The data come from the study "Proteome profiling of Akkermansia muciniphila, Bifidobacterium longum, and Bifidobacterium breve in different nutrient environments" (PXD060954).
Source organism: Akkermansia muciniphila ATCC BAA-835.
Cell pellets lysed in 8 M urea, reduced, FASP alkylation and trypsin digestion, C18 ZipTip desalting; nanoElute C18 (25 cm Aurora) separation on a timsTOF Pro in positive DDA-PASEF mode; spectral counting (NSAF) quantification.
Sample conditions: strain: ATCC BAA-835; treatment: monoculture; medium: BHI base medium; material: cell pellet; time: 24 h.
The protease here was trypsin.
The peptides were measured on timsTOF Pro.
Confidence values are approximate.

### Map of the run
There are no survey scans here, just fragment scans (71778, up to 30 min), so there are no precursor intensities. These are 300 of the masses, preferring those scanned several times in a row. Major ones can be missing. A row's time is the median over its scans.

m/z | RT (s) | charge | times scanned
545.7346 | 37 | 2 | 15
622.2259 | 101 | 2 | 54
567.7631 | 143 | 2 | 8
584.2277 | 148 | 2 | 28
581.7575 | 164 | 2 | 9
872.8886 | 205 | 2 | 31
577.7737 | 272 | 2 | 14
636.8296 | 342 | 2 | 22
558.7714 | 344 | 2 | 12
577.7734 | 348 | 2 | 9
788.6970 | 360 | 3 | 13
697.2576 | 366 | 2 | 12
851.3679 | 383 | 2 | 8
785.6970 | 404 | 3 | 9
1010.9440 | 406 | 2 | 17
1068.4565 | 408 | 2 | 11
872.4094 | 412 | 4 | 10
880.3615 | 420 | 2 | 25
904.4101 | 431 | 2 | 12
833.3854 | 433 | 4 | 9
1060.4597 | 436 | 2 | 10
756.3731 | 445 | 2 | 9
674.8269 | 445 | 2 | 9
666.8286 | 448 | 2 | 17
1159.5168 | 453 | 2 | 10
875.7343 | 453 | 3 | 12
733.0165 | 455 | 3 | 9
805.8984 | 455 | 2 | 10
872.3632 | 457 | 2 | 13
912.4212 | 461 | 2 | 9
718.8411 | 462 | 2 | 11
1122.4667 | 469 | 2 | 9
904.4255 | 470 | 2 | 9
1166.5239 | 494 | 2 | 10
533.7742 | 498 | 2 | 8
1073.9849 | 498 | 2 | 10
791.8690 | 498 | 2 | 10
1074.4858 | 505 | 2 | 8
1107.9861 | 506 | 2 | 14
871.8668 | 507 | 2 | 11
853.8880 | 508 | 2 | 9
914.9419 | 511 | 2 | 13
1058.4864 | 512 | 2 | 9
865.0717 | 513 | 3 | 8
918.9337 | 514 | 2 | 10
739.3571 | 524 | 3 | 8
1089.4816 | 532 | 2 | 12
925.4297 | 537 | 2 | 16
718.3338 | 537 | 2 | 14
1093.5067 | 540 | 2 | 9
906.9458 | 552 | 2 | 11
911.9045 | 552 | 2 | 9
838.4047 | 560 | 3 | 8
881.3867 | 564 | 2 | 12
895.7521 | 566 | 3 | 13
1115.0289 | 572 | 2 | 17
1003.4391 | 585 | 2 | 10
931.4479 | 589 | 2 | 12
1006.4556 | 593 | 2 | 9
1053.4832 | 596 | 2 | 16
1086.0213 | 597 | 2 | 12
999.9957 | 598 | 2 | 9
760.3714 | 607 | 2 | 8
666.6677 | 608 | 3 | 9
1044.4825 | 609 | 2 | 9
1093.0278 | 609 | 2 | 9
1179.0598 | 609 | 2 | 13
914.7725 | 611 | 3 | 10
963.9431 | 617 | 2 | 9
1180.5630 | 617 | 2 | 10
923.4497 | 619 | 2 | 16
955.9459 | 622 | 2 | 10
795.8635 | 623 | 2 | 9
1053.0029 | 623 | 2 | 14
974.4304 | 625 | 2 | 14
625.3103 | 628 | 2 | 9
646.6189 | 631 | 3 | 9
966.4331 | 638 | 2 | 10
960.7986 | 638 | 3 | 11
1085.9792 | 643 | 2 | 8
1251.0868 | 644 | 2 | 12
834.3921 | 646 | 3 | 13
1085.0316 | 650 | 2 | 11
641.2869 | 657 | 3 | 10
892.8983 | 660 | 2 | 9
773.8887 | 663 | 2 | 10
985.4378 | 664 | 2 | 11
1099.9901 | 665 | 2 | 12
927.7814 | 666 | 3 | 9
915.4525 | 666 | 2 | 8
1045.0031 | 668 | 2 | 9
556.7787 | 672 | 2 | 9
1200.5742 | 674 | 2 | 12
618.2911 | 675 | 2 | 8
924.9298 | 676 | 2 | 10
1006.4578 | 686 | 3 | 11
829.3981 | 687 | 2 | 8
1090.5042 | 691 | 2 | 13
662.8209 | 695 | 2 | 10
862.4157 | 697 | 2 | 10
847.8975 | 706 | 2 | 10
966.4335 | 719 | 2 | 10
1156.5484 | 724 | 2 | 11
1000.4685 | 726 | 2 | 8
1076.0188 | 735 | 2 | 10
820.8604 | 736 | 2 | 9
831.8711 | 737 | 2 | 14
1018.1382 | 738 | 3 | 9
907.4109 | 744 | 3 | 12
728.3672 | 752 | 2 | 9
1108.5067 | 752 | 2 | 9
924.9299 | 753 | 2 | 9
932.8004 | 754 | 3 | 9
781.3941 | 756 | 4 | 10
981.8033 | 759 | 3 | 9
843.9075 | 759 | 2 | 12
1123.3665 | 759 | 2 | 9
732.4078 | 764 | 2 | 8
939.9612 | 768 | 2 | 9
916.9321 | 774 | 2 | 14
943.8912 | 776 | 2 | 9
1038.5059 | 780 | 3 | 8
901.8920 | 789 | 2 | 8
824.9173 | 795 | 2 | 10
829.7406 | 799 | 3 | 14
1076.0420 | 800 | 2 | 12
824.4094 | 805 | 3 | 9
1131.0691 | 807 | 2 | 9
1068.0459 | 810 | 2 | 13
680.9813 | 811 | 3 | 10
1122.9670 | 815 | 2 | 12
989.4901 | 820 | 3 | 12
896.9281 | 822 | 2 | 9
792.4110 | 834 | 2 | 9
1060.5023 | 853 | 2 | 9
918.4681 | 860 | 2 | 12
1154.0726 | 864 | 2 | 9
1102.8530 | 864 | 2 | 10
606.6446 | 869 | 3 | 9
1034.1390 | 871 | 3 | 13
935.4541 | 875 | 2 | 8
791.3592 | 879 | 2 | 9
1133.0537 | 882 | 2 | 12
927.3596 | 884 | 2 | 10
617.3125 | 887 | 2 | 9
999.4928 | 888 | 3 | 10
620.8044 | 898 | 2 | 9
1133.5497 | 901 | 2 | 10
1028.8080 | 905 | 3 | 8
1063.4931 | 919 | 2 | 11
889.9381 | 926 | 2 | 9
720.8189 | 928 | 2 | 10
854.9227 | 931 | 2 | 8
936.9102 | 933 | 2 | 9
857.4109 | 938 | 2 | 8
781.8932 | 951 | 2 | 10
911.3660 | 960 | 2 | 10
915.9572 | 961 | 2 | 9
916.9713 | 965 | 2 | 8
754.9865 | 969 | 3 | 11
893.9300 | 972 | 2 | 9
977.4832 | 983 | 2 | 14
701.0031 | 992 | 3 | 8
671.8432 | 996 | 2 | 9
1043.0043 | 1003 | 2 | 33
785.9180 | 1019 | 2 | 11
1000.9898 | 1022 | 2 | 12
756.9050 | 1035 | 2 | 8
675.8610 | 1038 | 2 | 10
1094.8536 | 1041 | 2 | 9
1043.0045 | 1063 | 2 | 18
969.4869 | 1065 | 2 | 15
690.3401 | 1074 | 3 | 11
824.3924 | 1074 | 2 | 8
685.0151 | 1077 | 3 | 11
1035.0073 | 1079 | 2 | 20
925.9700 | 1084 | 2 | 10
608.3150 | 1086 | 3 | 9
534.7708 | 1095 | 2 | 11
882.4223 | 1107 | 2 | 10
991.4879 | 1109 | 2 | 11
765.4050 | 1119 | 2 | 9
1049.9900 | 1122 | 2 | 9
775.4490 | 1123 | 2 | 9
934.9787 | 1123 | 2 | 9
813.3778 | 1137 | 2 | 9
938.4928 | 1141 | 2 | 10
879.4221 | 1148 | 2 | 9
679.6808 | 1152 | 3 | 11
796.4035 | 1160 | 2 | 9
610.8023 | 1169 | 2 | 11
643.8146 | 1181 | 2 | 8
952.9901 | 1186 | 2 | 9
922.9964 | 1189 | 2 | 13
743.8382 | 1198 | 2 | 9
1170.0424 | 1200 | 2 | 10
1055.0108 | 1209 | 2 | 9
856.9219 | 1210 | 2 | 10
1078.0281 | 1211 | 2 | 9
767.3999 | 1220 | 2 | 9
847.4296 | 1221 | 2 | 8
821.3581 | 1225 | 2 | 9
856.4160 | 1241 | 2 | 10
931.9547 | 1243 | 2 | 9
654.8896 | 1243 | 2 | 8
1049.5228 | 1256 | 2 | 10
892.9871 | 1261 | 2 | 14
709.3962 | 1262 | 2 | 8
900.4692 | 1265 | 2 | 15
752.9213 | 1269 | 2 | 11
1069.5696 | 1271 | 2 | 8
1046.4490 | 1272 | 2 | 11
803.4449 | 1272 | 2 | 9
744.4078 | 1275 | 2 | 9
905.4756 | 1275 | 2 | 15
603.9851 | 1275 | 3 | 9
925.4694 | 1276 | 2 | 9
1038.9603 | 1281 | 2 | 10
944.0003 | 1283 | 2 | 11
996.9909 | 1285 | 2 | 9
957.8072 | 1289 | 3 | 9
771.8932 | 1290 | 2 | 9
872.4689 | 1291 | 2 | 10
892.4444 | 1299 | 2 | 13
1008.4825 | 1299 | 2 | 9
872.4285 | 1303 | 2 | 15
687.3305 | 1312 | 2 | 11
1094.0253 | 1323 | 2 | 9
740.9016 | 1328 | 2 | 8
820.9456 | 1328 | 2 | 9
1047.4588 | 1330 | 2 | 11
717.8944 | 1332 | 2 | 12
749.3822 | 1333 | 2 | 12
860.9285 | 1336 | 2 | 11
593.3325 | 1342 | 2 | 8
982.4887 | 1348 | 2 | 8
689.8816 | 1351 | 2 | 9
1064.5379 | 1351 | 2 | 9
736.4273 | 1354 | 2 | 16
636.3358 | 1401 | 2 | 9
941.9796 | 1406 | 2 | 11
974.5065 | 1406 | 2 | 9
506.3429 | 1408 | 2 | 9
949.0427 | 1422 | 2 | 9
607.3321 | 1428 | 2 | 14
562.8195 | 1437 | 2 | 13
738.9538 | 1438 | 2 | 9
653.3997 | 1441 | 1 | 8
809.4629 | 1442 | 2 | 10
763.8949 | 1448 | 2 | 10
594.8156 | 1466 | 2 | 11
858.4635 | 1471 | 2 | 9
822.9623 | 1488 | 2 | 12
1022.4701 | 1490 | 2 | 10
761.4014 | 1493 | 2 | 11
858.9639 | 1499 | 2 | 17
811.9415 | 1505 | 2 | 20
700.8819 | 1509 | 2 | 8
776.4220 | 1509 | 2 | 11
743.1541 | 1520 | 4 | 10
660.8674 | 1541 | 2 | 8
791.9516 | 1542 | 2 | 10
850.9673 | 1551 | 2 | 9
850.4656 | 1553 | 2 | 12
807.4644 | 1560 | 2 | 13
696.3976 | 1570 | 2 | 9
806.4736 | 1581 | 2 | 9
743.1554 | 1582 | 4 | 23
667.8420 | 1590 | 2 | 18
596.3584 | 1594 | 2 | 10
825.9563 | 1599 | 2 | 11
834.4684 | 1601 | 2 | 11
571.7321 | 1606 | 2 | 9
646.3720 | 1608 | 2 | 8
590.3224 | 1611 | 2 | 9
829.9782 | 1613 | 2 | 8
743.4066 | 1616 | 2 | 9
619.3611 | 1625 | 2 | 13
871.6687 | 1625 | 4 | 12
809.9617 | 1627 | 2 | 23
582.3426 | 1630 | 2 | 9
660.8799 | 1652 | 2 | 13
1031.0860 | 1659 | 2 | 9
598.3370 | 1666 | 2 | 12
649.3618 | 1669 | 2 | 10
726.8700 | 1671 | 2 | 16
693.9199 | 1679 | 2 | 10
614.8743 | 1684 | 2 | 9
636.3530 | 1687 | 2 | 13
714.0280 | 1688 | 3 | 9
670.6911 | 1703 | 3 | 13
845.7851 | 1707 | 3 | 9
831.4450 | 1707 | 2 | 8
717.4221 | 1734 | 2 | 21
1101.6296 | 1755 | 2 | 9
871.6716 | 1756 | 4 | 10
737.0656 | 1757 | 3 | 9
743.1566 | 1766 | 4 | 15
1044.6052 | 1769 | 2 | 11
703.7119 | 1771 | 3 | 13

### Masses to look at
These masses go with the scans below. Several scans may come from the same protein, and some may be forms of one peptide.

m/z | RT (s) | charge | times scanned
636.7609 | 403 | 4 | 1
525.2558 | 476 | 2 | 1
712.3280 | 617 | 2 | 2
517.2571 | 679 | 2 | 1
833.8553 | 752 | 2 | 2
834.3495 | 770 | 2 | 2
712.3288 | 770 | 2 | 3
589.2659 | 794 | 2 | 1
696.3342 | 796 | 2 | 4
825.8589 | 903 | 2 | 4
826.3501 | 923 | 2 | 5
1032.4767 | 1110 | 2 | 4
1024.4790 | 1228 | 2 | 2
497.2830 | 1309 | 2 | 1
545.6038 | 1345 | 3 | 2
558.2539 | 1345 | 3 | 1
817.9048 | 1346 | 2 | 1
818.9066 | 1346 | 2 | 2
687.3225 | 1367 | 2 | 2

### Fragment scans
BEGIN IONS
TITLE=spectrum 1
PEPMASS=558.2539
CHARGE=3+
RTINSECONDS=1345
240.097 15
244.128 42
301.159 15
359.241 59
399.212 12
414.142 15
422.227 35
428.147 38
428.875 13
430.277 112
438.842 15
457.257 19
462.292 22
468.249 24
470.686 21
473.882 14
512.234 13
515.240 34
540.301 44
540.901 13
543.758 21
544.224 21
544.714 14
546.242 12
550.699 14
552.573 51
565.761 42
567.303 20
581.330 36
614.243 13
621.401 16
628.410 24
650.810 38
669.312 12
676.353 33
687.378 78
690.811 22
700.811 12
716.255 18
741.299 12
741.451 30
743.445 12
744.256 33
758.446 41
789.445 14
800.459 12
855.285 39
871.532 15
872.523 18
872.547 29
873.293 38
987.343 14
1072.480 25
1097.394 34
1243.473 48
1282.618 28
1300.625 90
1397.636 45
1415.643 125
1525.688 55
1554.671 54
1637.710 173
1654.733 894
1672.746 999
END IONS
Explained peaks:
- b2-H2O+, 240.097
- y3+, 359.241
- y4+, 430.277
- y13+++, 515.240
- precursor-NH3+++, 552.573
- y9++, 565.761
- y11++, 650.810
- y6+, 687.378
- y7+, 800.459
- b7-H2O+, 855.285
- b7+, 873.293
- b9-H2O+, 1097.394
- b10+, 1243.473
- y11-H2O+, 1282.618
- y11+, 1300.625
- y12-H2O+, 1397.636
- y12+, 1415.643
- y13-H2O+, 1525.688
- precursor+, 1672.746
Peptide: EQDGLYEIEQALAR + a calcium ion in place of two protons (+37.947 Da) (site open) 90%

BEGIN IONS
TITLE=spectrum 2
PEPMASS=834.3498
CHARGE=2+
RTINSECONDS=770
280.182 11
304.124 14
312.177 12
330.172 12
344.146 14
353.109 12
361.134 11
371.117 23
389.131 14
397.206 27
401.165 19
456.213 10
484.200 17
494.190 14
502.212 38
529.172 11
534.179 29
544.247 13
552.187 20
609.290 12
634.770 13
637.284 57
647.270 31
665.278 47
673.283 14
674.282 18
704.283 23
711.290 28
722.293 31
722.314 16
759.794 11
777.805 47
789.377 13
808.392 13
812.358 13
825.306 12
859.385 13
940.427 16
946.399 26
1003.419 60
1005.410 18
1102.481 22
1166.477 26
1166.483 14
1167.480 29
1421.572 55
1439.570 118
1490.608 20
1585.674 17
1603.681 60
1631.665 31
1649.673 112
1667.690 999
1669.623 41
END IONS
Explained peaks:
- b3+, 344.146
- internal DN(deam)GT, 389.131
- y3+, 397.206
- b4+, 401.165
- b5-H2O+, 484.200
- b5+, 502.212
- y4+, 544.247
- y5-CH4SO+, 609.290
- a6+, 637.284
- b6-H2O+, 647.270
- b6+, 665.278
- y5+, 673.283
- b7-H2O+, 704.283
- y12-H2O++, 711.290
- b7+, 722.293
- y13++, 777.805
- y7+, 946.399
- y8+, 1003.419
- y9-CH4SO+, 1102.481
- y9+, 1166.483
- y12-H2O+, 1421.572
- y12+, 1439.570
- y13-CH4SO+, 1490.608
- precursor+, 1667.690
Peptide: IDN(deam)GTYGIC(cam)EM(ox)SYK 98%

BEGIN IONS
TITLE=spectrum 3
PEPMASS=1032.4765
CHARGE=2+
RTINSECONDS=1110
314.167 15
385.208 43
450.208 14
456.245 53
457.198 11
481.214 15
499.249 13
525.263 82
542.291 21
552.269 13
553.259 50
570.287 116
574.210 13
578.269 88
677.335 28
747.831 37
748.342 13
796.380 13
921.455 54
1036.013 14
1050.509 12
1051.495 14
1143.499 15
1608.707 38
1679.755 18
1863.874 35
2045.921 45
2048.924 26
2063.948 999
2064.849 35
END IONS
Explained peaks:
- b3+, 314.167
- b4+, 385.208
- y3+, 450.208
- b5+, 456.245
- a6+, 542.291
- b6-H2O+, 552.269
- b6-NH3+, 553.259
- b6+, 570.287
- internal PEW(diox)E, 574.210
- y4+, 578.269
- y5+, 677.335
- y11++, 747.831
- b8+, 796.380
- y7+, 921.455
- y8+, 1050.509
- b10+, 1143.499
- y12+, 1608.707
- y13+, 1679.755
- y15+, 1863.874
- precursor+, 2063.948
Peptide: AELAANPEW(diox)EPFVQM(ox)QR 90%

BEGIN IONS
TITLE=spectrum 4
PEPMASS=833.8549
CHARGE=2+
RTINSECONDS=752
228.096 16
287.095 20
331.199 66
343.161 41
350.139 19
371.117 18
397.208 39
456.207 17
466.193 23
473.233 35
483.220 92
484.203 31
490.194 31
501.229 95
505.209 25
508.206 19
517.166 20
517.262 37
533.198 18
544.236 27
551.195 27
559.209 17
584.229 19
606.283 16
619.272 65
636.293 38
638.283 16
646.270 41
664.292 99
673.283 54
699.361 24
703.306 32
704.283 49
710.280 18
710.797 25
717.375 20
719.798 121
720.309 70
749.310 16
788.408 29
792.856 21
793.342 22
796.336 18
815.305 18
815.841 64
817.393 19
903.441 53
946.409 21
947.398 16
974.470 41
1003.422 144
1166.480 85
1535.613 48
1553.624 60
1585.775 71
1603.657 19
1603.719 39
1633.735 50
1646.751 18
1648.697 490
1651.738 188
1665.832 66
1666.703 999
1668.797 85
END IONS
Relative to scan 2, this peptide measures about 0.99 Da lighter. Shared peaks include scan 2's y3+, y4+, y5+, y7+, y8+ and y9+. Shifted by that mass: that scan's b3+ to 343.161, b5+ to 501.229, b6+ to 664.292.
Explained peaks:
- internal DNG, 287.095
- b3+, 343.161
- y3+, 397.208
- a5+, 473.233
- b5-H2O+, 483.220
- b5-NH3+, 484.203
- b5+, 501.229
- y4+, 544.236
- a6+, 636.293
- b6+, 664.292
- y5+, 673.283
- b7-H2O+, 703.306
- b7-NH3+, 704.283
- y12-H2O++, 710.797
- y12++, 719.798
- y6-H2O+, 815.305
- y7+, 946.409
- y8+, 1003.422
- y9+, 1166.480
- y13-H2O+, 1535.613
- y13+, 1553.624
- precursor+, 1666.703
Peptide: IDNGTYGIC(cam)EM(ox)SYK 99%

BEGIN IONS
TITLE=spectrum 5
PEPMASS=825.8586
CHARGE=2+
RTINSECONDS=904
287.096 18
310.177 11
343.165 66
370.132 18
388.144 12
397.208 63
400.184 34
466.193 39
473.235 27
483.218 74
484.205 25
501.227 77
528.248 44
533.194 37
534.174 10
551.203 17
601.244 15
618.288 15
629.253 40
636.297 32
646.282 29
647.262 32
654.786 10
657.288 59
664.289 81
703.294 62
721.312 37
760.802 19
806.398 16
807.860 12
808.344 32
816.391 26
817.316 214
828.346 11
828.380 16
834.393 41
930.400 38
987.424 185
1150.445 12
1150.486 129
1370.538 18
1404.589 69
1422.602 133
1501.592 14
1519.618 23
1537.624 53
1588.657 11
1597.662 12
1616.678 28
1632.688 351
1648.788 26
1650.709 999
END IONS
Compared with scan 4, this peptide measures about 15.99 Da lighter. The peaks in common include scan 4's b3+, b5+, b6+ and y3+. Shifted by that mass: that scan's y4+ to 528.248, y5+ to 657.288, y7+ to 930.400, y8+ to 987.424, y9+ to 1150.486.
Explained peaks:
- internal DNG, 287.096
- y2+, 310.177
- b3+, 343.165
- internal DNGT, 388.144
- y3+, 397.208
- b4+, 400.184
- a5+, 473.235
- b5-H2O+, 483.218
- b5-NH3+, 484.205
- b5+, 501.227
- y4+, 528.248
- a6+, 636.297
- b6-H2O+, 646.282
- b6-NH3+, 647.262
- y11++, 654.786
- y5+, 657.288
- b6+, 664.289
- b7-H2O+, 703.294
- b7+, 721.312
- y13-NH3++, 760.802
- a8+, 806.398
- b8-H2O+, 816.391
- y6+, 817.316
- b8+, 834.393
- y7+, 930.400
- y8+, 987.424
- y9+, 1150.486
- y12-H2O+, 1404.589
- y12+, 1422.602
- y13-H2O+, 1519.618
- y13+, 1537.624
- precursor+, 1650.709
Peptide: IDNGTYGIC(cam)EMSYK 99%

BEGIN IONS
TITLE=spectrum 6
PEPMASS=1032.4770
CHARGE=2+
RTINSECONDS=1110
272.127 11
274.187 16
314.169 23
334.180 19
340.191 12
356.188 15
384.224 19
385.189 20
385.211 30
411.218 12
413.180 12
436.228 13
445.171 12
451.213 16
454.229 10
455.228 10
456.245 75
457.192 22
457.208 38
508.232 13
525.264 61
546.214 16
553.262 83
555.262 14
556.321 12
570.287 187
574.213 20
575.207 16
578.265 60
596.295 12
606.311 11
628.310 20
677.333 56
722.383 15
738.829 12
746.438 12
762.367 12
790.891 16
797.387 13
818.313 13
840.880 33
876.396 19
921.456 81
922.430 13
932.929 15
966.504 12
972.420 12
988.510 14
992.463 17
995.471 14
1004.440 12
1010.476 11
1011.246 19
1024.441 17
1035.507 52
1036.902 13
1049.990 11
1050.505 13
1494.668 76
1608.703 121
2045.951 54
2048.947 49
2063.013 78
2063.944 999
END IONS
Same precursor as scan 3 and at about the same time. Recurring here: scan 3's b4+, b5+, b6+, y4+, y5+, y7+, y8+ and y12+.
Explained peaks:
- b3+, 314.169
- b4+, 385.211
- internal PEW(diox), 445.171
- b5+, 456.245
- b6-NH3+, 553.262
- b6+, 570.287
- internal PEW(diox)E, 574.213
- y4+, 578.265
- y5+, 677.333
- y11-H2O++, 738.829
- y7+, 921.456
- y8+, 1050.505
- y11+, 1494.668
- y12+, 1608.703
- precursor+, 2063.944
Peptide: AELAANPEW(diox)EPFVQM(ox)QR 85%

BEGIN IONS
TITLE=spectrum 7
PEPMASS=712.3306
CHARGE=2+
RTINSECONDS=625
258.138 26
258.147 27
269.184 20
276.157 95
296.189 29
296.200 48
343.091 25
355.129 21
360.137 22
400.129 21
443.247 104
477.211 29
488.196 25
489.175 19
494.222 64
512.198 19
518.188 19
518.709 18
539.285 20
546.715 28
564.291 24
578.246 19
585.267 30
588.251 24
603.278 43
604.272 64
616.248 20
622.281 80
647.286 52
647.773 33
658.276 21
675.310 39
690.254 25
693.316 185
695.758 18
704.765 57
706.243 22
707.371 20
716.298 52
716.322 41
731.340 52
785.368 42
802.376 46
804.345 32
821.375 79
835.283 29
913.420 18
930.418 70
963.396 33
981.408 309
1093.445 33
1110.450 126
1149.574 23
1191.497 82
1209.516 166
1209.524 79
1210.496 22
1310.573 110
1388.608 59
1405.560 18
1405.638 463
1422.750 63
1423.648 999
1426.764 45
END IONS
Explained peaks:
- y2-H2O+, 258.147
- y2+, 276.157
- b3-H2O+, 296.200
- b4+, 443.247
- internal EC(cam)QA, 489.175
- y3+, 494.222
- y8-H2O++, 546.715
- b5-H2O+, 585.267
- b5+, 603.278
- y4-H2O+, 604.272
- y4+, 622.281
- y10-NH3++, 647.286
- y5-H2O+, 675.310
- y5+, 693.316
- b6+, 731.340
- b7+, 802.376
- y6-NH3+, 804.345
- y6+, 821.375
- b8-NH3+, 913.420
- b8+, 930.418
- y7-H2O+, 963.396
- y7+, 981.408
- y8-NH3+, 1093.445
- y8+, 1110.450
- y9-H2O+, 1191.497
- y9+, 1209.524
- y10+, 1310.573
- precursor+, 1423.648
Peptide: LTVEC(cam)QAQW(diox)EK 90%

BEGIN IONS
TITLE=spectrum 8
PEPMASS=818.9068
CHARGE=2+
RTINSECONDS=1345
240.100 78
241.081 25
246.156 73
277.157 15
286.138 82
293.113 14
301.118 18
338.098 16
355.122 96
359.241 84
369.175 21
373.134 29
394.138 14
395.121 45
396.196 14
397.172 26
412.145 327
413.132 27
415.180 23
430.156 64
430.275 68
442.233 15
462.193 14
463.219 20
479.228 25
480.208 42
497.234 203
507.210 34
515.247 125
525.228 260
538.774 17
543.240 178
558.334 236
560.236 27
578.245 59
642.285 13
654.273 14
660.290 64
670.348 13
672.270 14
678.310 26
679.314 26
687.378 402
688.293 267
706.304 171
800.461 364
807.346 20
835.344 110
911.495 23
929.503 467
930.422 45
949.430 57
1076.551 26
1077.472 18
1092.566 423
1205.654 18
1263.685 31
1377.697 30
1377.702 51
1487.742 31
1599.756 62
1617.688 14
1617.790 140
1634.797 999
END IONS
Explained peaks:
- b2-H2O+, 240.100
- b2-NH3+, 241.081
- y2+, 246.156
- internal LY, 277.157
- internal DGL, 286.138
- internal YE, 293.113
- b3-H2O+, 355.122
- y3+, 359.241
- b3+, 373.134
- b4-H2O+, 412.145
- b4-NH3+, 413.132
- b4+, 430.156
- y4+, 430.275
- internal GLYE, 463.219
- a5+, 515.247
- b5-H2O+, 525.228
- b5+, 543.240
- y5+, 558.334
- y6-NH3+, 670.348
- a6+, 678.310
- a6+ isotope, 679.314
- y6+, 687.378
- b6-H2O+, 688.293
- b6+, 706.304
- y7+, 800.461
- a7+, 807.346
- b7+, 835.344
- y8-H2O+, 911.495
- y8+, 929.503
- b8-H2O+, 930.422
- b9+, 1077.472
- y9+, 1092.566
- y10+, 1205.654
- y12+, 1377.702
- y13-H2O+, 1487.742
- precursor+, 1634.797
Peptide: EQDGLYEIEQALAR as its M+2 isotope 99%

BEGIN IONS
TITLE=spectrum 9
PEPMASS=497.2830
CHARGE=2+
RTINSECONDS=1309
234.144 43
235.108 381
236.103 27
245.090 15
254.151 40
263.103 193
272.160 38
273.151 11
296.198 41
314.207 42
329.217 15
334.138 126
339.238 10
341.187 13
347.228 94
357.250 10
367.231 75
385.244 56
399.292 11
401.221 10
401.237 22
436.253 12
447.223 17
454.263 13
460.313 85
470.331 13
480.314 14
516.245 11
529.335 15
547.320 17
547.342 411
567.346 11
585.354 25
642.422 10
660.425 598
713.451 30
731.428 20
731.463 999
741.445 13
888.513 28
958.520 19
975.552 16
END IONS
Explained peaks:
- y2+, 234.144
- a2+, 235.108
- b2-H2O+, 245.090
- internal ALS-H2O, 254.151
- b2+, 263.103
- internal ALS, 272.160
- internal LSL-H2O, 296.198
- internal LSL, 314.207
- y3-H2O+, 329.217
- b3+, 334.138
- y3+, 347.228
- internal ALSL, 385.244
- internal SLLS, 401.237
- b4+, 447.223
- y4+, 460.313
- b5-H2O+, 516.245
- y5-H2O+, 529.335
- y5+, 547.342
- y6-H2O+, 642.422
- y6+, 660.425
- y7-H2O+, 713.451
- y7+, 731.463
Peptide: DFALSLLSK 99%

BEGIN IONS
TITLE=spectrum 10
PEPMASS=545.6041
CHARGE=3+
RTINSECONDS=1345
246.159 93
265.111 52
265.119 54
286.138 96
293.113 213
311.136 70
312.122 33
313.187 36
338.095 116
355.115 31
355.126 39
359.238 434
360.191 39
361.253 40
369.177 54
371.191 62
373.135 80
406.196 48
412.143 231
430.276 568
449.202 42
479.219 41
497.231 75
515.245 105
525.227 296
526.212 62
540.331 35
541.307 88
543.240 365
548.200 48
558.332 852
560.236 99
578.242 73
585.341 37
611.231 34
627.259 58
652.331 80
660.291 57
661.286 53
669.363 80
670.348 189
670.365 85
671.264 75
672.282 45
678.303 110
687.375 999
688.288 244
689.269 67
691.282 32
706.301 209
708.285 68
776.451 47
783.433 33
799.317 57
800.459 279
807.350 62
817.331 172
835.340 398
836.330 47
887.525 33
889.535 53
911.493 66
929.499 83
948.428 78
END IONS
Compared with scan 1, the neutral mass is about 37.95 Da lighter. Recurring here: that scan's y3+, y4+, y6+ and y7+. Moved by the same mass: scan 1's b7+ to 835.340.
Explained peaks:
- y2+, 246.159
- internal YE-CO, 265.119
- internal DGL, 286.138
- internal YE, 293.113
- internal QAL, 313.187
- b3-H2O+, 355.126
- y3+, 359.238
- internal IEQ, 371.191
- b3+, 373.135
- internal LYE, 406.196
- b4-H2O+, 412.143
- y4+, 430.276
- internal DGLY, 449.202
- a5+, 515.245
- b5-H2O+, 525.227
- b5-NH3+, 526.212
- y5-NH3+, 541.307
- b5+, 543.240
- y5+, 558.332
- y6-H2O+, 669.363
- y6-NH3+, 670.348
- a6+, 678.303
- y6+, 687.375
- b6-H2O+, 688.288
- b6-NH3+, 689.269
- b6+, 706.301
- y7-NH3+, 783.433
- y7+, 800.459
- a7+, 807.350
- b7-H2O+, 817.331
- b7+, 835.340
- y8-H2O+, 911.493
- y8+, 929.499
- b8+, 948.428
Peptide: EQDGLYEIEQALAR 99%

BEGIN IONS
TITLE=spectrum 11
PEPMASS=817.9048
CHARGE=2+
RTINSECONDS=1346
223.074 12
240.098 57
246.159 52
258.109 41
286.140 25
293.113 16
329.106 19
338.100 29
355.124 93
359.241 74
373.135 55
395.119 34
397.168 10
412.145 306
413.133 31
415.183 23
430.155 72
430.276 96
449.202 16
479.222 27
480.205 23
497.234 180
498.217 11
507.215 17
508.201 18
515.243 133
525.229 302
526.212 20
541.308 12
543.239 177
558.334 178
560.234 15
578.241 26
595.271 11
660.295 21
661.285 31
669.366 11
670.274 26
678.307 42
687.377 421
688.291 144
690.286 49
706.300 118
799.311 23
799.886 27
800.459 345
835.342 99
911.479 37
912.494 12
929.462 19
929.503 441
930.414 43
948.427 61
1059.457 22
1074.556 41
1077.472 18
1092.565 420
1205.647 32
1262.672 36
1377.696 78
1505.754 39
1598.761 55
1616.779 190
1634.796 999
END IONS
Same neutral mass as scan 10, at another charge and at about the same time. Shared peaks include that scan's b7+, b8+, y3+, y4+, y5+, y6+, y7+ and y8+.
Explained peaks:
- b2-H2O+, 240.098
- b2+, 258.109
- internal DGL, 286.140
- internal YE, 293.113
- b3-H2O+, 355.124
- y3+, 359.241
- b3+, 373.135
- b4-H2O+, 412.145
- b4-NH3+, 413.133
- b4+, 430.155
- y4+, 430.276
- internal DGLY, 449.202
- a5+, 515.243
- b5-H2O+, 525.229
- b5-NH3+, 526.212
- y5-NH3+, 541.308
- b5+, 543.239
- y5+, 558.334
- y6-H2O+, 669.366
- a6+, 678.307
- y6+, 687.377
- b6-H2O+, 688.291
- b6+, 706.300
- y7+, 800.459
- b7+, 835.342
- y8+, 929.503
- b8-H2O+, 930.414
- b8+, 948.427
- b9-H2O+, 1059.457
- y9-H2O+, 1074.556
- b9+, 1077.472
- y9+, 1092.565
- y10+, 1205.647
- y11+, 1262.672
- y12+, 1377.696
- y13+, 1505.754
- precursor+, 1634.796
Peptide: EQDGLYEIEQALAR 99%

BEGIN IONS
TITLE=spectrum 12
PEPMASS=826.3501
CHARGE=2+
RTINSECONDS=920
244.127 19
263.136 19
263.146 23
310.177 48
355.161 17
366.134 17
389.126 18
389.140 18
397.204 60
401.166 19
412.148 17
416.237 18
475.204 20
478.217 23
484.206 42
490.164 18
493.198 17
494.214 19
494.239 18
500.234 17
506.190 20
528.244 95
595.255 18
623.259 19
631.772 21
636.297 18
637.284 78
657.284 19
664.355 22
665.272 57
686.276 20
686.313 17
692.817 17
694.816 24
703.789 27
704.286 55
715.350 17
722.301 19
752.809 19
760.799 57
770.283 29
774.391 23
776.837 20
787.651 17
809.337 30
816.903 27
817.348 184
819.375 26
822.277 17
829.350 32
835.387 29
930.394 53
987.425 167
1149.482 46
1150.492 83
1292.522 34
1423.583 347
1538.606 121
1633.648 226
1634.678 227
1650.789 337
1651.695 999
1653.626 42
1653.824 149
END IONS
Compared with scan 5, the neutral mass is about 0.98 Da heavier. Shared peaks include scan 5's y2+, y3+, y4+, y5+, y7+, y8+ and y9+. Moved by the same mass: that scan's b4+ to 401.166, b6+ to 665.272, b7+ to 722.301, b8+ to 835.387, y12+ to 1423.583.
Explained peaks:
- y2+, 310.177
- internal DN(deam)GT, 389.126
- y3+, 397.204
- b4+, 401.166
- b5-H2O+, 484.206
- y8++, 494.214
- y4+, 528.244
- a6+, 637.284
- y5+, 657.284
- b6+, 665.272
- y12-NH3++, 703.789
- b7-H2O+, 704.286
- b7+, 722.301
- y13-H2O++, 760.799
- precursor-H2O++, 817.348
- b8+, 835.387
- y7+, 930.394
- y8+, 987.425
- y9+, 1150.492
- y12+, 1423.583
- y13+, 1538.606
- precursor+, 1651.695
Peptide: IDN(deam)GTYGIC(cam)EMSYK 98%

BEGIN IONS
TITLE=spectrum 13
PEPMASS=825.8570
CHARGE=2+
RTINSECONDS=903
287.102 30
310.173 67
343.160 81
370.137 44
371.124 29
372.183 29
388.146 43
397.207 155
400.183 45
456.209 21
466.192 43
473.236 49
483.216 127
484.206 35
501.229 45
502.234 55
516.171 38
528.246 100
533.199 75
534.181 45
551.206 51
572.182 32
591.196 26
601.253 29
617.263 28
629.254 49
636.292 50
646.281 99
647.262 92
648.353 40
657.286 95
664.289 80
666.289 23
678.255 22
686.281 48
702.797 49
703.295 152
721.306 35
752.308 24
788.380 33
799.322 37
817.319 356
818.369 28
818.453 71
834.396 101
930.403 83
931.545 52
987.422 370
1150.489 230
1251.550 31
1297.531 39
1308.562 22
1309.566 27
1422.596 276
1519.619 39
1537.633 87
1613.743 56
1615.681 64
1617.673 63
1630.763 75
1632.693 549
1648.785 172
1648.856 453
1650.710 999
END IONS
The same precursor as scan 5 and at about the same time. Shared peaks include scan 5's y4+, y5+, y6+, y7+, y8+, y9+, y12+ and y13+.
Explained peaks:
- y2+, 310.173
- b3+, 343.160
- internal DNGT, 388.146
- y3+, 397.207
- b4+, 400.183
- a5+, 473.236
- b5-H2O+, 483.216
- b5-NH3+, 484.206
- b5+, 501.229
- y4+, 528.246
- y10-H2O++, 617.263
- a6+, 636.292
- b6-H2O+, 646.281
- b6-NH3+, 647.262
- y5+, 657.286
- b6+, 664.289
- y12-H2O++, 702.797
- b7-H2O+, 703.295
- b7+, 721.306
- y6+, 817.319
- b8+, 834.396
- y7+, 930.403
- y8+, 987.422
- y9+, 1150.489
- y10+, 1251.550
- y11+, 1308.562
- y11+ isotope, 1309.566
- y12+, 1422.596
- y13-H2O+, 1519.619
- y13+, 1537.633
- precursor+, 1650.710
Peptide: IDNGTYGIC(cam)EMSYK 99%

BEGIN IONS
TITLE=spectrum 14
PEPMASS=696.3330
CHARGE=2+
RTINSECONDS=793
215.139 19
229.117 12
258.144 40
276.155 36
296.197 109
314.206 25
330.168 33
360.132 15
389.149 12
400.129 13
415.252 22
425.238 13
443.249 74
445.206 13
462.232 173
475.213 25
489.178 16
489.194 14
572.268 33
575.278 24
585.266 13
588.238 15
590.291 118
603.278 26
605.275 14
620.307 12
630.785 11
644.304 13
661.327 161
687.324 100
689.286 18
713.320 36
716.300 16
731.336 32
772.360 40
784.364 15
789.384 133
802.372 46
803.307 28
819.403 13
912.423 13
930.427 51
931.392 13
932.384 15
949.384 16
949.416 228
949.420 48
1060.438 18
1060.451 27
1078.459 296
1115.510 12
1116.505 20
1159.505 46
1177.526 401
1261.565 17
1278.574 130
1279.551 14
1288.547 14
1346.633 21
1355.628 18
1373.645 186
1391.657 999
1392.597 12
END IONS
Compared with scan 7, the neutral mass is about 32.00 Da lighter. The peaks in common include that scan's b4+, b5+, b6+, b7+, b8+ and y2+. Shifted by that mass: scan 7's y3+ to 462.232, y4+ to 590.291, y5+ to 661.327, y6+ to 789.384, y7+ to 949.420.
Explained peaks:
- b2+, 215.139
- internal VE, 229.117
- y2-H2O+, 258.144
- y2+, 276.155
- b3-H2O+, 296.197
- b3+, 314.206
- internal TVE, 330.168
- internal C(cam)QA, 360.132
- internal VEC(cam), 389.149
- a4+, 415.252
- b4-H2O+, 425.238
- b4+, 443.249
- y3-NH3+, 445.206
- y3+, 462.232
- y7++, 475.213
- b5-H2O+, 585.266
- y4+, 590.291
- b5+, 603.278
- y10-H2O++, 630.785
- y5-NH3+, 644.304
- y5+, 661.327
- precursor-H2O++, 687.324
- b6-H2O+, 713.320
- b6+, 731.336
- y6-NH3+, 772.360
- b7-H2O+, 784.364
- y6+, 789.384
- b7+, 802.372
- b8-H2O+, 912.423
- b8+, 930.427
- y7-NH3+, 932.384
- y7+, 949.420
- y8-H2O+, 1060.451
- y8+, 1078.459
- b9+, 1116.505
- y9-H2O+, 1159.505
- y9+, 1177.526
- y10+, 1278.574
- precursor+, 1391.657
Peptide: LTVEC(cam)QAQWEK 99%

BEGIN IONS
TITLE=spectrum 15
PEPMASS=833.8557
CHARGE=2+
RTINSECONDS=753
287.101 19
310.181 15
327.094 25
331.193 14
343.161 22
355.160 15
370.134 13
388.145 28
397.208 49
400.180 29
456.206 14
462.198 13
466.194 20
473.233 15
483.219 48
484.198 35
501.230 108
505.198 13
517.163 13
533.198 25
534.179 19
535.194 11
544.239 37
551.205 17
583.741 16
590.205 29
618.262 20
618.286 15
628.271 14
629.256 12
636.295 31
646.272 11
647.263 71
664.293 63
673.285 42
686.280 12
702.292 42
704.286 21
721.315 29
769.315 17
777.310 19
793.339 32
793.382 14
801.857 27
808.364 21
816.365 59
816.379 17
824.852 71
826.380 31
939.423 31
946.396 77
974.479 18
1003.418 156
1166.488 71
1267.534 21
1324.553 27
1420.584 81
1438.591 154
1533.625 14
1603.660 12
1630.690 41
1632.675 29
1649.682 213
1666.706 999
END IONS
Same precursor as scan 4 and at about the same time. The peaks in common include that scan's b5+, b6+, y3+, y4+, y5+, y7+, y8+ and y9+.
Explained peaks:
- internal DNG, 287.101
- y2+, 310.181
- b3+, 343.161
- internal DNGT, 388.145
- y3+, 397.208
- b4+, 400.180
- a5+, 473.233
- b5-H2O+, 483.219
- b5-NH3+, 484.198
- b5+, 501.230
- y4+, 544.239
- y9++, 583.741
- a6+, 636.295
- b6-H2O+, 646.272
- b6-NH3+, 647.263
- b6+, 664.293
- y5+, 673.285
- b7-NH3+, 704.286
- b7+, 721.315
- y6-CH4SO+, 769.315
- y13++, 777.310
- precursor-CH4SO++, 801.857
- b8-H2O+, 816.379
- precursor-H2O++, 824.852
- y8-CH4SO+, 939.423
- y7+, 946.396
- y8+, 1003.418
- y9+, 1166.488
- y10+, 1267.534
- y11+, 1324.553
- y12-H2O+, 1420.584
- y12+, 1438.591
- precursor+, 1666.706
Peptide: IDNGTYGIC(cam)EM(ox)SYK 99%

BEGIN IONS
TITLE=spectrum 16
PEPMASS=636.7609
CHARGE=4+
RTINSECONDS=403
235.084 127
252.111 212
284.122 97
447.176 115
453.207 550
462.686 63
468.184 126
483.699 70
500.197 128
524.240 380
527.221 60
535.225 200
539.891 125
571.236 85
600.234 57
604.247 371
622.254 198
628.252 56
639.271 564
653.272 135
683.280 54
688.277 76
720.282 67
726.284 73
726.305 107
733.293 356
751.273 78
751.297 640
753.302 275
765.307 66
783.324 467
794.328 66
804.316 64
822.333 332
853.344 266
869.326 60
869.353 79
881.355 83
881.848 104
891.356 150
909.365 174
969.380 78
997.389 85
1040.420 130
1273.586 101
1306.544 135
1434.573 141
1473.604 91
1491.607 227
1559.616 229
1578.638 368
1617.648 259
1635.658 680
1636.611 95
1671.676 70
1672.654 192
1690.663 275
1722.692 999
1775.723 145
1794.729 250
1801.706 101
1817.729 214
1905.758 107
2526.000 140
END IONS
Explained peaks:
- b2-NH3+, 235.084
- b2+, 252.111
- internal PEG, 284.122
- y3+, 453.207
- b10++, 483.699
- internal PEGSE, 500.197
- y4+, 524.240
- b11++, 527.221
- b5+, 535.225
- internal PEGSEA, 571.236
- b6-H2O+, 604.247
- b6+, 622.254
- y5+, 639.271
- y12++, 653.272
- y6+, 726.305
- b7-H2O+, 733.293
- b7+, 751.297
- y7-H2O+, 765.307
- y7+, 783.324
- b8-H2O+, 804.316
- b8+, 822.333
- y17-NH3++, 853.344
- b18++, 881.355
- b9-H2O+, 891.356
- b9+, 909.365
- y9+, 969.380
- y10+, 1040.420
- y13+, 1434.573
- y14-H2O+, 1473.604
- y14+, 1491.607
- y15+, 1578.638
- y16-H2O+, 1617.648
- y16+, 1635.658
- b17-H2O+, 1672.654
- b17+, 1690.663
- y17+, 1722.692
- y18-H2O+, 1775.723
- b19-NH3+, 1801.706
- b20+, 1905.758
Peptide: NHPEGSEASGSGEHQADAGSDAYDR 98%

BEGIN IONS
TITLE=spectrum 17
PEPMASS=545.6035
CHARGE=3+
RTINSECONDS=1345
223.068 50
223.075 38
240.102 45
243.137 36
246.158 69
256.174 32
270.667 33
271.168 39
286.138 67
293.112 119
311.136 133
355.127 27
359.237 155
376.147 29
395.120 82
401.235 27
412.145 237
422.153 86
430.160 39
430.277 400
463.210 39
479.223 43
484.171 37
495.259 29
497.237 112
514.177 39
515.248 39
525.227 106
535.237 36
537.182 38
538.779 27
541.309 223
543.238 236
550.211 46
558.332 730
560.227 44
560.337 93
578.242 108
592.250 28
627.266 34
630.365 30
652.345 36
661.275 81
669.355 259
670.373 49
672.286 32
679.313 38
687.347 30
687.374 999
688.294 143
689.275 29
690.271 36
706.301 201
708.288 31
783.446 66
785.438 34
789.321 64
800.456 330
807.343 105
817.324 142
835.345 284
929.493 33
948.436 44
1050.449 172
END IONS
Same precursor as scan 10 and at about the same time. Recurring here: that scan's b8+, y2+, y3+, y4+, y5+, y6+, y7+ and y8+.
Explained peaks:
- b2-H2O+, 240.102
- y2+, 246.158
- internal DGL, 286.138
- internal YE, 293.112
- b3-H2O+, 355.127
- y3+, 359.237
- b4-H2O+, 412.145
- b4+, 430.160
- y4+, 430.277
- b5-H2O+, 525.227
- internal YEIE, 535.237
- y5-NH3+, 541.309
- b5+, 543.238
- y5+, 558.332
- y6-H2O+, 669.355
- y6+, 687.374
- b6-H2O+, 688.294
- b6-NH3+, 689.275
- b6+, 706.301
- y7-NH3+, 783.446
- y7+, 800.456
- a7+, 807.343
- b7-H2O+, 817.324
- b7+, 835.345
- y8+, 929.493
- b8+, 948.436
Peptide: EQDGLYEIEQALAR 99%

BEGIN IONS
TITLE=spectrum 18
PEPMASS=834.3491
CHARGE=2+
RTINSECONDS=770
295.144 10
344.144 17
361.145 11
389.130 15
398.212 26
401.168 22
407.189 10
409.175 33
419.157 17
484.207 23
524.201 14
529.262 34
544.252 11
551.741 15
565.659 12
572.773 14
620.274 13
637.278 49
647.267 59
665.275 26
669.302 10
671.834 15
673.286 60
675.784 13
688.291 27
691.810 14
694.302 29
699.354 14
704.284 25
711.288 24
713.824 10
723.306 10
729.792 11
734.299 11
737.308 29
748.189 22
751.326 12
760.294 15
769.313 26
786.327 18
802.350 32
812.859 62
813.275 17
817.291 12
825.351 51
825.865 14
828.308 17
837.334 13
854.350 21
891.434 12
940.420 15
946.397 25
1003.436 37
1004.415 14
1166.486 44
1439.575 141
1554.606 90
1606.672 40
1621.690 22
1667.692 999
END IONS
The same precursor as scan 2 and at about the same time. The peaks in common include that scan's b4+, b6+, y4+, y5+, y7+, y8+, y9+ and y12+.
Explained peaks:
- b3+, 344.144
- internal DN(deam)GT, 389.130
- b4+, 401.168
- b5-H2O+, 484.207
- y4+, 544.252
- a6+, 637.278
- b6-H2O+, 647.267
- b6+, 665.275
- y5+, 673.286
- b7-H2O+, 704.284
- y12-H2O++, 711.288
- y6-CH4SO+, 769.313
- precursor-CH4SO++, 802.350
- precursor-H2O++, 825.351
- y7+, 946.397
- y8+, 1003.436
- y9+, 1166.486
- y12+, 1439.575
- y13+, 1554.606
- precursor+, 1667.692
Peptide: IDN(deam)GTYGIC(cam)EM(ox)SYK 99%

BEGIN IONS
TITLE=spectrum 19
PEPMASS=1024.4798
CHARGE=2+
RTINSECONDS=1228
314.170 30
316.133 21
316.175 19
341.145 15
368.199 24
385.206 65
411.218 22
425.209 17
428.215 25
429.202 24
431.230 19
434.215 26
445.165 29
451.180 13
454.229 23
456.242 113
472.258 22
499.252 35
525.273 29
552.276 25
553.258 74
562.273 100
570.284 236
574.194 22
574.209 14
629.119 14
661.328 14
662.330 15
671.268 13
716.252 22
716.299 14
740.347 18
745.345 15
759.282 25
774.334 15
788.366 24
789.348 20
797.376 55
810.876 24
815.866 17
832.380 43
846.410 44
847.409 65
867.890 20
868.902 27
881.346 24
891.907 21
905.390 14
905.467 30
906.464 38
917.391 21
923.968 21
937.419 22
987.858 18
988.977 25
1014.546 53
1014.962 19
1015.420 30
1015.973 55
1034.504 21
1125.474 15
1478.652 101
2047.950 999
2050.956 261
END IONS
Against scan 3, this peptide measures about 15.99 Da lighter. Recurring here: scan 3's b3+, b4+, b5+ and b6+. Moved by the same mass: that scan's y3+ to 434.215, y4+ to 562.273, y7+ to 905.467, y8+ to 1034.504.
Explained peaks:
- b3+, 314.170
- internal NPE, 341.145
- b4+, 385.206
- y3+, 434.215
- b5+, 456.242
- b6-H2O+, 552.276
- b6-NH3+, 553.258
- y4+, 562.273
- b6+, 570.284
- internal PEW(diox)E, 574.209
- internal PEW(diox)EP, 671.268
- y13++, 832.380
- y14++, 867.890
- y7+, 905.467
- precursor-NH3++, 1015.973
- y8+, 1034.504
- b10-H2O+, 1125.474
- y11+, 1478.652
- precursor+, 2047.950
Peptide: AELAANPEW(diox)EPFVQMQR 85%

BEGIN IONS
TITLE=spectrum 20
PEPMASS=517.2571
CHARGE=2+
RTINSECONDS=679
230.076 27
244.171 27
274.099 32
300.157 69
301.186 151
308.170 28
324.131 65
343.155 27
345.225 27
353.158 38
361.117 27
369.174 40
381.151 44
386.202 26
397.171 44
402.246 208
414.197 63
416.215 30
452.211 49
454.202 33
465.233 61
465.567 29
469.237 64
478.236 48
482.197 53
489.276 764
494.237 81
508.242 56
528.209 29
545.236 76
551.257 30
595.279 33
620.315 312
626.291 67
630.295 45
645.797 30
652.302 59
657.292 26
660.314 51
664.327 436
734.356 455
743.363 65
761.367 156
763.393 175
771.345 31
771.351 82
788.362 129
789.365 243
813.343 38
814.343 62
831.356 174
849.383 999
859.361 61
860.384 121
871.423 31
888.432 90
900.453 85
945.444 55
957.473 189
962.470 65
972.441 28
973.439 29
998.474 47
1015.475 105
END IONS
Explained peaks:
- internal DN, 230.076
- b3+, 300.157
- y3+, 345.225
- internal DNM, 361.117
- a4+, 386.202
- b4-NH3+, 397.171
- y4+, 402.246
- b4+, 414.197
- y5+, 489.276
- b5-NH3+, 528.209
- b5+, 545.236
- y6+, 620.315
- y7+, 734.356
- b8+, 788.362
- y8+, 849.383
- y9-NH3+, 945.444
- y9+, 962.470
Peptide: ALDNMSGVAR 99%
Further peaks fit a co-eluting peptide: TGDAHLGHVFTDGPK [z=3] - y3+ 301.186, y4+ 416.215, b5+ 482.197, b6+ 595.279, b7+ 652.302, y6+ 664.327, y7+ 763.393, b8+ 789.365, b9+ 888.432, y8+ 900.453, y9+ 957.473

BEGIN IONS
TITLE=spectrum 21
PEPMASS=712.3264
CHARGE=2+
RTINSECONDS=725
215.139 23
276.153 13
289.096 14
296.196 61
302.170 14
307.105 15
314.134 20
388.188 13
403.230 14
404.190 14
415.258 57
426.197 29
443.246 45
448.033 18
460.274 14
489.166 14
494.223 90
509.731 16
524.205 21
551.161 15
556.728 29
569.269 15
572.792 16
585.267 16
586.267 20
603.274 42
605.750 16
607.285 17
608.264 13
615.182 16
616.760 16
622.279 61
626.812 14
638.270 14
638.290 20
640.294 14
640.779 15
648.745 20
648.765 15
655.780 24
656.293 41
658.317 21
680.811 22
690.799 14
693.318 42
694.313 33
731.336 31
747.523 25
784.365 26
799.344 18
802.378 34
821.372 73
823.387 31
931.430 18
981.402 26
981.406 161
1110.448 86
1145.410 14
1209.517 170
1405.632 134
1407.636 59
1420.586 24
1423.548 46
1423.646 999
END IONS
The same precursor as scan 7, but 2 min later. Recurring here: that scan's y2+, y3+, y4+, y5+, y6+, y7+, y8+ and y9+.
Explained peaks:
- b2+, 215.139
- y2+, 276.153
- b3-H2O+, 296.196
- b4+, 443.246
- y3+, 494.223
- b5-H2O+, 585.267
- b5+, 603.274
- y4+, 622.279
- y10++, 655.780
- y5+, 693.318
- b6+, 731.336
- b7-H2O+, 784.365
- b7+, 802.378
- y6+, 821.372
- y7+, 981.406
- y8+, 1110.448
- y9+, 1209.517
- precursor+, 1423.646
Peptide: LTVEC(cam)QAQW(diox)EK 90%

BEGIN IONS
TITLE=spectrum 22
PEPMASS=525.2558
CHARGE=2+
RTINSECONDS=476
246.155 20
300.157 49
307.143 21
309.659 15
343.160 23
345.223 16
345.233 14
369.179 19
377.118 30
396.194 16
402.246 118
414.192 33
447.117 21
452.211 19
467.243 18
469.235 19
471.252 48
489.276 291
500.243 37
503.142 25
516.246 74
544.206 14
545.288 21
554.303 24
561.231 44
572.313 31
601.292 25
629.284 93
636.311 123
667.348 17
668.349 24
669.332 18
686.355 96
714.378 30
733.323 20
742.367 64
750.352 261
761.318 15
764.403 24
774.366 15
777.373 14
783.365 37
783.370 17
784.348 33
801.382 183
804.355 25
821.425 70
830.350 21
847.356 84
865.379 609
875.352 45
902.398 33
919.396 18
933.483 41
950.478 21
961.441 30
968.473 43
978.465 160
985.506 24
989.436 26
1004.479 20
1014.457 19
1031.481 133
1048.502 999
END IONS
Against scan 20, the neutral mass is about 16.00 Da heavier. Recurring here: that scan's b3+, y3+, y4+ and y5+. Shifted by that mass: that scan's b5+ to 561.231, b8+ to 804.355, y6+ to 636.311, y7+ to 750.352, y8+ to 865.379.
Explained peaks:
- y2+, 246.155
- b3+, 300.157
- internal LDN, 343.160
- y3+, 345.223
- y4+, 402.246
- y5+, 489.276
- precursor-H2O++, 516.246
- b5-NH3+, 544.206
- b5+, 561.231
- y6-CH4SO+, 572.313
- y6+, 636.311
- y7-CH4SO+, 686.355
- y7-NH3+, 733.323
- y7+, 750.352
- y8-CH4SO+, 801.382
- b8+, 804.355
- y8+, 865.379
- y9-NH3+, 961.441
- y9+, 978.465
Peptide: ALDNM(ox)SGVAR 99%
Further peaks fit a co-eluting peptide: DRVEELC(cam)K [z=2] - y2+ 307.143, b4+ 500.243, b5+ 629.284, b6+ 742.367, y6+ 777.373, b7+ 902.398, y7+ 933.483

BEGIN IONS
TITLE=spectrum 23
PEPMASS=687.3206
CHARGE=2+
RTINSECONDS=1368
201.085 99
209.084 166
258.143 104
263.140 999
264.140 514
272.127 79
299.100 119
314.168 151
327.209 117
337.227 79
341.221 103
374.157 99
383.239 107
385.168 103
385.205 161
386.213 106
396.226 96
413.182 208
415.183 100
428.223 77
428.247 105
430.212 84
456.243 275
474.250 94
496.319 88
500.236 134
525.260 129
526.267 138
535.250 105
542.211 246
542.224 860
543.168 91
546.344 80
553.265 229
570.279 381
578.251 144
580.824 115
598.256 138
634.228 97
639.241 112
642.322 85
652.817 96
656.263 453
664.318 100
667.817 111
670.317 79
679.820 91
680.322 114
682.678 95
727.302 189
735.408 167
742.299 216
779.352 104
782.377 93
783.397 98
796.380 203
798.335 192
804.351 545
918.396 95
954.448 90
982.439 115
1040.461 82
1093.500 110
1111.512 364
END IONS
Against scan 19, this peptide measures about 674.32 Da lighter. Shared peaks include scan 19's b3+, b4+, b5+ and b6+. Moved by the same mass: scan 19's y11+ to 804.351 (y6+ here).
Explained peaks:
- b2+, 201.085
- y2+, 263.140
- b3+, 314.168
- b4+, 385.205
- internal PEW, 413.182
- a5+, 428.247
- b5+, 456.243
- internal PEWE, 542.224
- b6-NH3+, 553.265
- b6+, 570.279
- y4+, 578.251
- b8-NH3+, 779.352
- b8+, 796.380
- y6+, 804.351
- y7+, 918.396
- b9+, 982.439
- b10-H2O+, 1093.500
- b10+, 1111.512
Peptide: AELAANPEWEPF 99%

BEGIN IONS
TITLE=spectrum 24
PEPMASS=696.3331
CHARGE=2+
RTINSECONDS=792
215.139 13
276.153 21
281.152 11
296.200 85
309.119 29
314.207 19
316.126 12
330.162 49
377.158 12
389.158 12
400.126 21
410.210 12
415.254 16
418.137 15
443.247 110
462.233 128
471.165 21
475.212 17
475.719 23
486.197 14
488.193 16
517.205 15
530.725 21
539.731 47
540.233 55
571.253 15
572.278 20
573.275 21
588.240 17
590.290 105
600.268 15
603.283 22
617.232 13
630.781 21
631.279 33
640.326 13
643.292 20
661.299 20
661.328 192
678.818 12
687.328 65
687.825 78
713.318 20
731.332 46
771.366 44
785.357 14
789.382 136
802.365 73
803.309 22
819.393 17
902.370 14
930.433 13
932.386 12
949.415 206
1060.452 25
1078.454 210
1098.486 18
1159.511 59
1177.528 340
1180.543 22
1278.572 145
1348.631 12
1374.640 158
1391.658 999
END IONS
Same precursor as scan 14 and at about the same time. Recurring here: scan 14's y4+, y5+, y6+, y7+, y7++, y8+, y9+ and y10+.
Explained peaks:
- b2+, 215.139
- y2+, 276.153
- b3-H2O+, 296.200
- b3+, 314.207
- internal WE, 316.126
- internal TVE, 330.162
- internal EC(cam)Q-H2O, 400.126
- a4+, 415.254
- internal EC(cam)Q, 418.137
- b4+, 443.247
- y3+, 462.233
- y7++, 475.212
- internal C(cam)QAQ, 488.193
- internal VEC(cam)Q, 517.205
- y8-H2O++, 530.725
- y8++, 539.731
- y8++ isotope, 540.233
- y4-H2O+, 572.278
- y4+, 590.290
- b5+, 603.283
- y10-H2O++, 630.781
- y10-NH3++, 631.279
- y5+, 661.328
- precursor-H2O++, 687.328
- precursor-NH3++, 687.825
- b6-H2O+, 713.318
- b6+, 731.332
- y6-H2O+, 771.366
- b7-NH3+, 785.357
- y6+, 789.382
- b7+, 802.365
- b8+, 930.433
- y7-NH3+, 932.386
- y7+, 949.415
- y8-H2O+, 1060.452
- y8+, 1078.454
- b9-H2O+, 1098.486
- y9-H2O+, 1159.511
- y9+, 1177.528
- y10+, 1278.572
- precursor+, 1391.658
Peptide: LTVEC(cam)QAQWEK 99%

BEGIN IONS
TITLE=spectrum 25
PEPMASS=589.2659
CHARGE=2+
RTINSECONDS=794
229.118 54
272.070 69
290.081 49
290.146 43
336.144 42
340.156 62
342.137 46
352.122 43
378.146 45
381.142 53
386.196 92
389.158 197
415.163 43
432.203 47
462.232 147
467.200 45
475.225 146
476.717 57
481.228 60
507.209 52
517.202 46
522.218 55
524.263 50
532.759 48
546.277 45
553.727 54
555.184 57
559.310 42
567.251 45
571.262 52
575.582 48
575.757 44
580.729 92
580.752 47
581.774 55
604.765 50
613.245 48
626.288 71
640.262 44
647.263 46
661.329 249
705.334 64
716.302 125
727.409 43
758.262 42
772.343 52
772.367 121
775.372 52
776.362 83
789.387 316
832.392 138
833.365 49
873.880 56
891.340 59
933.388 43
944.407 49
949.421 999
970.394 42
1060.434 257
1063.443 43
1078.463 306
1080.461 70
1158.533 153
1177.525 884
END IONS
Compared with scan 14, the neutral mass is about 214.13 Da lighter. Shared peaks include scan 14's y3+, y5+, y6+, y7+ and y8+. Shifted by that mass: scan 14's b4+ to 229.118 (b2+ here), b6+ to 517.202 (b4+ here), b8+ to 716.302 (b6+ here).
Explained peaks:
- b2+, 229.118
- internal EC(cam)-H2O, 272.070
- internal EC(cam), 290.081
- y6-H2O++, 386.196
- y3+, 462.232
- b4+, 517.202
- precursor-NH3++, 580.752
- y5+, 661.329
- b6+, 716.302
- y6-NH3+, 772.367
- y6+, 789.387
- y7+, 949.421
- y8+, 1078.463
- precursor+, 1177.525
Peptide: VEC(cam)QAQWEK 99%

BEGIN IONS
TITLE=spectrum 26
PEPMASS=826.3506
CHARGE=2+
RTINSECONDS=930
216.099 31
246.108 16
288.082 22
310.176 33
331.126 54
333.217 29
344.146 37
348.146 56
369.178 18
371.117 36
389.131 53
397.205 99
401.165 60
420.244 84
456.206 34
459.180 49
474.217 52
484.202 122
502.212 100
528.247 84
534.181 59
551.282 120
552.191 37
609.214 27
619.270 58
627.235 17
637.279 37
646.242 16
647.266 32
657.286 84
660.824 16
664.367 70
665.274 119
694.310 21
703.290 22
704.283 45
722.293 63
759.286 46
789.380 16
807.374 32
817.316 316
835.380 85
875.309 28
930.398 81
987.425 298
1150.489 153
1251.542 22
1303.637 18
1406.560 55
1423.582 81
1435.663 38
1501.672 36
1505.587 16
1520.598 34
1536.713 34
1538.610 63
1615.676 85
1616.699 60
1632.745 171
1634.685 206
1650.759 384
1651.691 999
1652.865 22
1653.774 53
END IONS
Same precursor as scan 12 and at about the same time. Recurring here: that scan's y3+, y4+, y5+, y7+, y8+, y9+, y12+ and y13+.
Explained peaks:
- internal DN(deam)G, 288.082
- y2+, 310.176
- b3+, 344.146
- internal DN(deam)GT, 389.131
- y3+, 397.205
- b4+, 401.165
- a5+, 474.217
- b5-H2O+, 484.202
- b5+, 502.212
- y4+, 528.247
- a6+, 637.279
- b6-H2O+, 647.266
- y5+, 657.286
- b6+, 665.274
- y12-H2O++, 703.290
- b7-H2O+, 704.283
- b7+, 722.293
- y6+, 817.316
- b8+, 835.380
- y7+, 930.398
- y8+, 987.425
- y9+, 1150.489
- y10+, 1251.542
- y12-NH3+, 1406.560
- y12+, 1423.582
- b13+, 1505.587
- y13-H2O+, 1520.598
- y13+, 1538.610
- precursor+, 1651.691
Peptide: IDN(deam)GTYGIC(cam)EMSYK 99%

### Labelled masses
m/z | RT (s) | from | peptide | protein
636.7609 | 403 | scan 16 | NHPEGSEASGSGEHQADAGSDAYDR | Molecular chaperone DnaK (A0AAX0WNB7)
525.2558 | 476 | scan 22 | ALDNM(ox)SGVAR | Molecular chaperone DnaK (A0AAX0WNB7)
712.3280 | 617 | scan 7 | LTVEC(cam)QAQW(diox)EK | Molecular chaperone DnaK (A0AAX0WNB7)
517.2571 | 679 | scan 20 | ALDNMSGVAR | Molecular chaperone DnaK (A0AAX0WNB7)
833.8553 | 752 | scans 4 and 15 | IDNGTYGIC(cam)EM(ox)SYK | Molecular chaperone DnaK (A0AAX0WNB7)
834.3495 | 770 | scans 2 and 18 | IDN(deam)GTYGIC(cam)EM(ox)SYK | Molecular chaperone DnaK (A0AAX0WNB7)
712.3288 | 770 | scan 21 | LTVEC(cam)QAQW(diox)EK | Molecular chaperone DnaK (A0AAX0WNB7)
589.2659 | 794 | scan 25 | VEC(cam)QAQWEK | Molecular chaperone DnaK (A0AAX0WNB7)
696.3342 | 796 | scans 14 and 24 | LTVEC(cam)QAQWEK | Molecular chaperone DnaK (A0AAX0WNB7)
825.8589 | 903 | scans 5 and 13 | IDNGTYGIC(cam)EMSYK | Molecular chaperone DnaK (A0AAX0WNB7)
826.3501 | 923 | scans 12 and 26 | IDN(deam)GTYGIC(cam)EMSYK | Molecular chaperone DnaK (A0AAX0WNB7)
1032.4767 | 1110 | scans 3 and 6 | AELAANPEW(diox)EPFVQM(ox)QR | Molecular chaperone DnaK (A0AAX0WNB7)
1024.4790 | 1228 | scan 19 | AELAANPEW(diox)EPFVQMQR | Molecular chaperone DnaK (A0AAX0WNB7)
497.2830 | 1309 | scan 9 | DFALSLLSK | Molecular chaperone DnaK (A0AAX0WNB7)
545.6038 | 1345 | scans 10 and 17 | EQDGLYEIEQALAR | Molecular chaperone DnaK (A0AAX0WNB7)
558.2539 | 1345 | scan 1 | EQDGLYEIEQALAR, carrying a calcium ion in place of two protons (+37.947 Da) at an undetermined site | Molecular chaperone DnaK (A0AAX0WNB7)
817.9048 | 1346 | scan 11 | EQDGLYEIEQALAR | Molecular chaperone DnaK (A0AAX0WNB7)
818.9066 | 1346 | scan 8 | EQDGLYEIEQALAR as its M+2 isotope | Molecular chaperone DnaK (A0AAX0WNB7)
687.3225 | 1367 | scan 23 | AELAANPEWEPF | Molecular chaperone DnaK (A0AAX0WNB7)

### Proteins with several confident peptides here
- Scans 1, 2, 3, 4, 5, 6, 7, 8, 9, 10, 11, 12, 13, 14, 15, 16, 17, 18, 19, 20, 21, 22, 23, 24, 25 and 26: 9 peptides of Molecular chaperone DnaK (CXT95_01490, A0AAX0WNB7). These scans cover residues 114-130, 140-149, 154-215 and 230-240 of its 274 residues.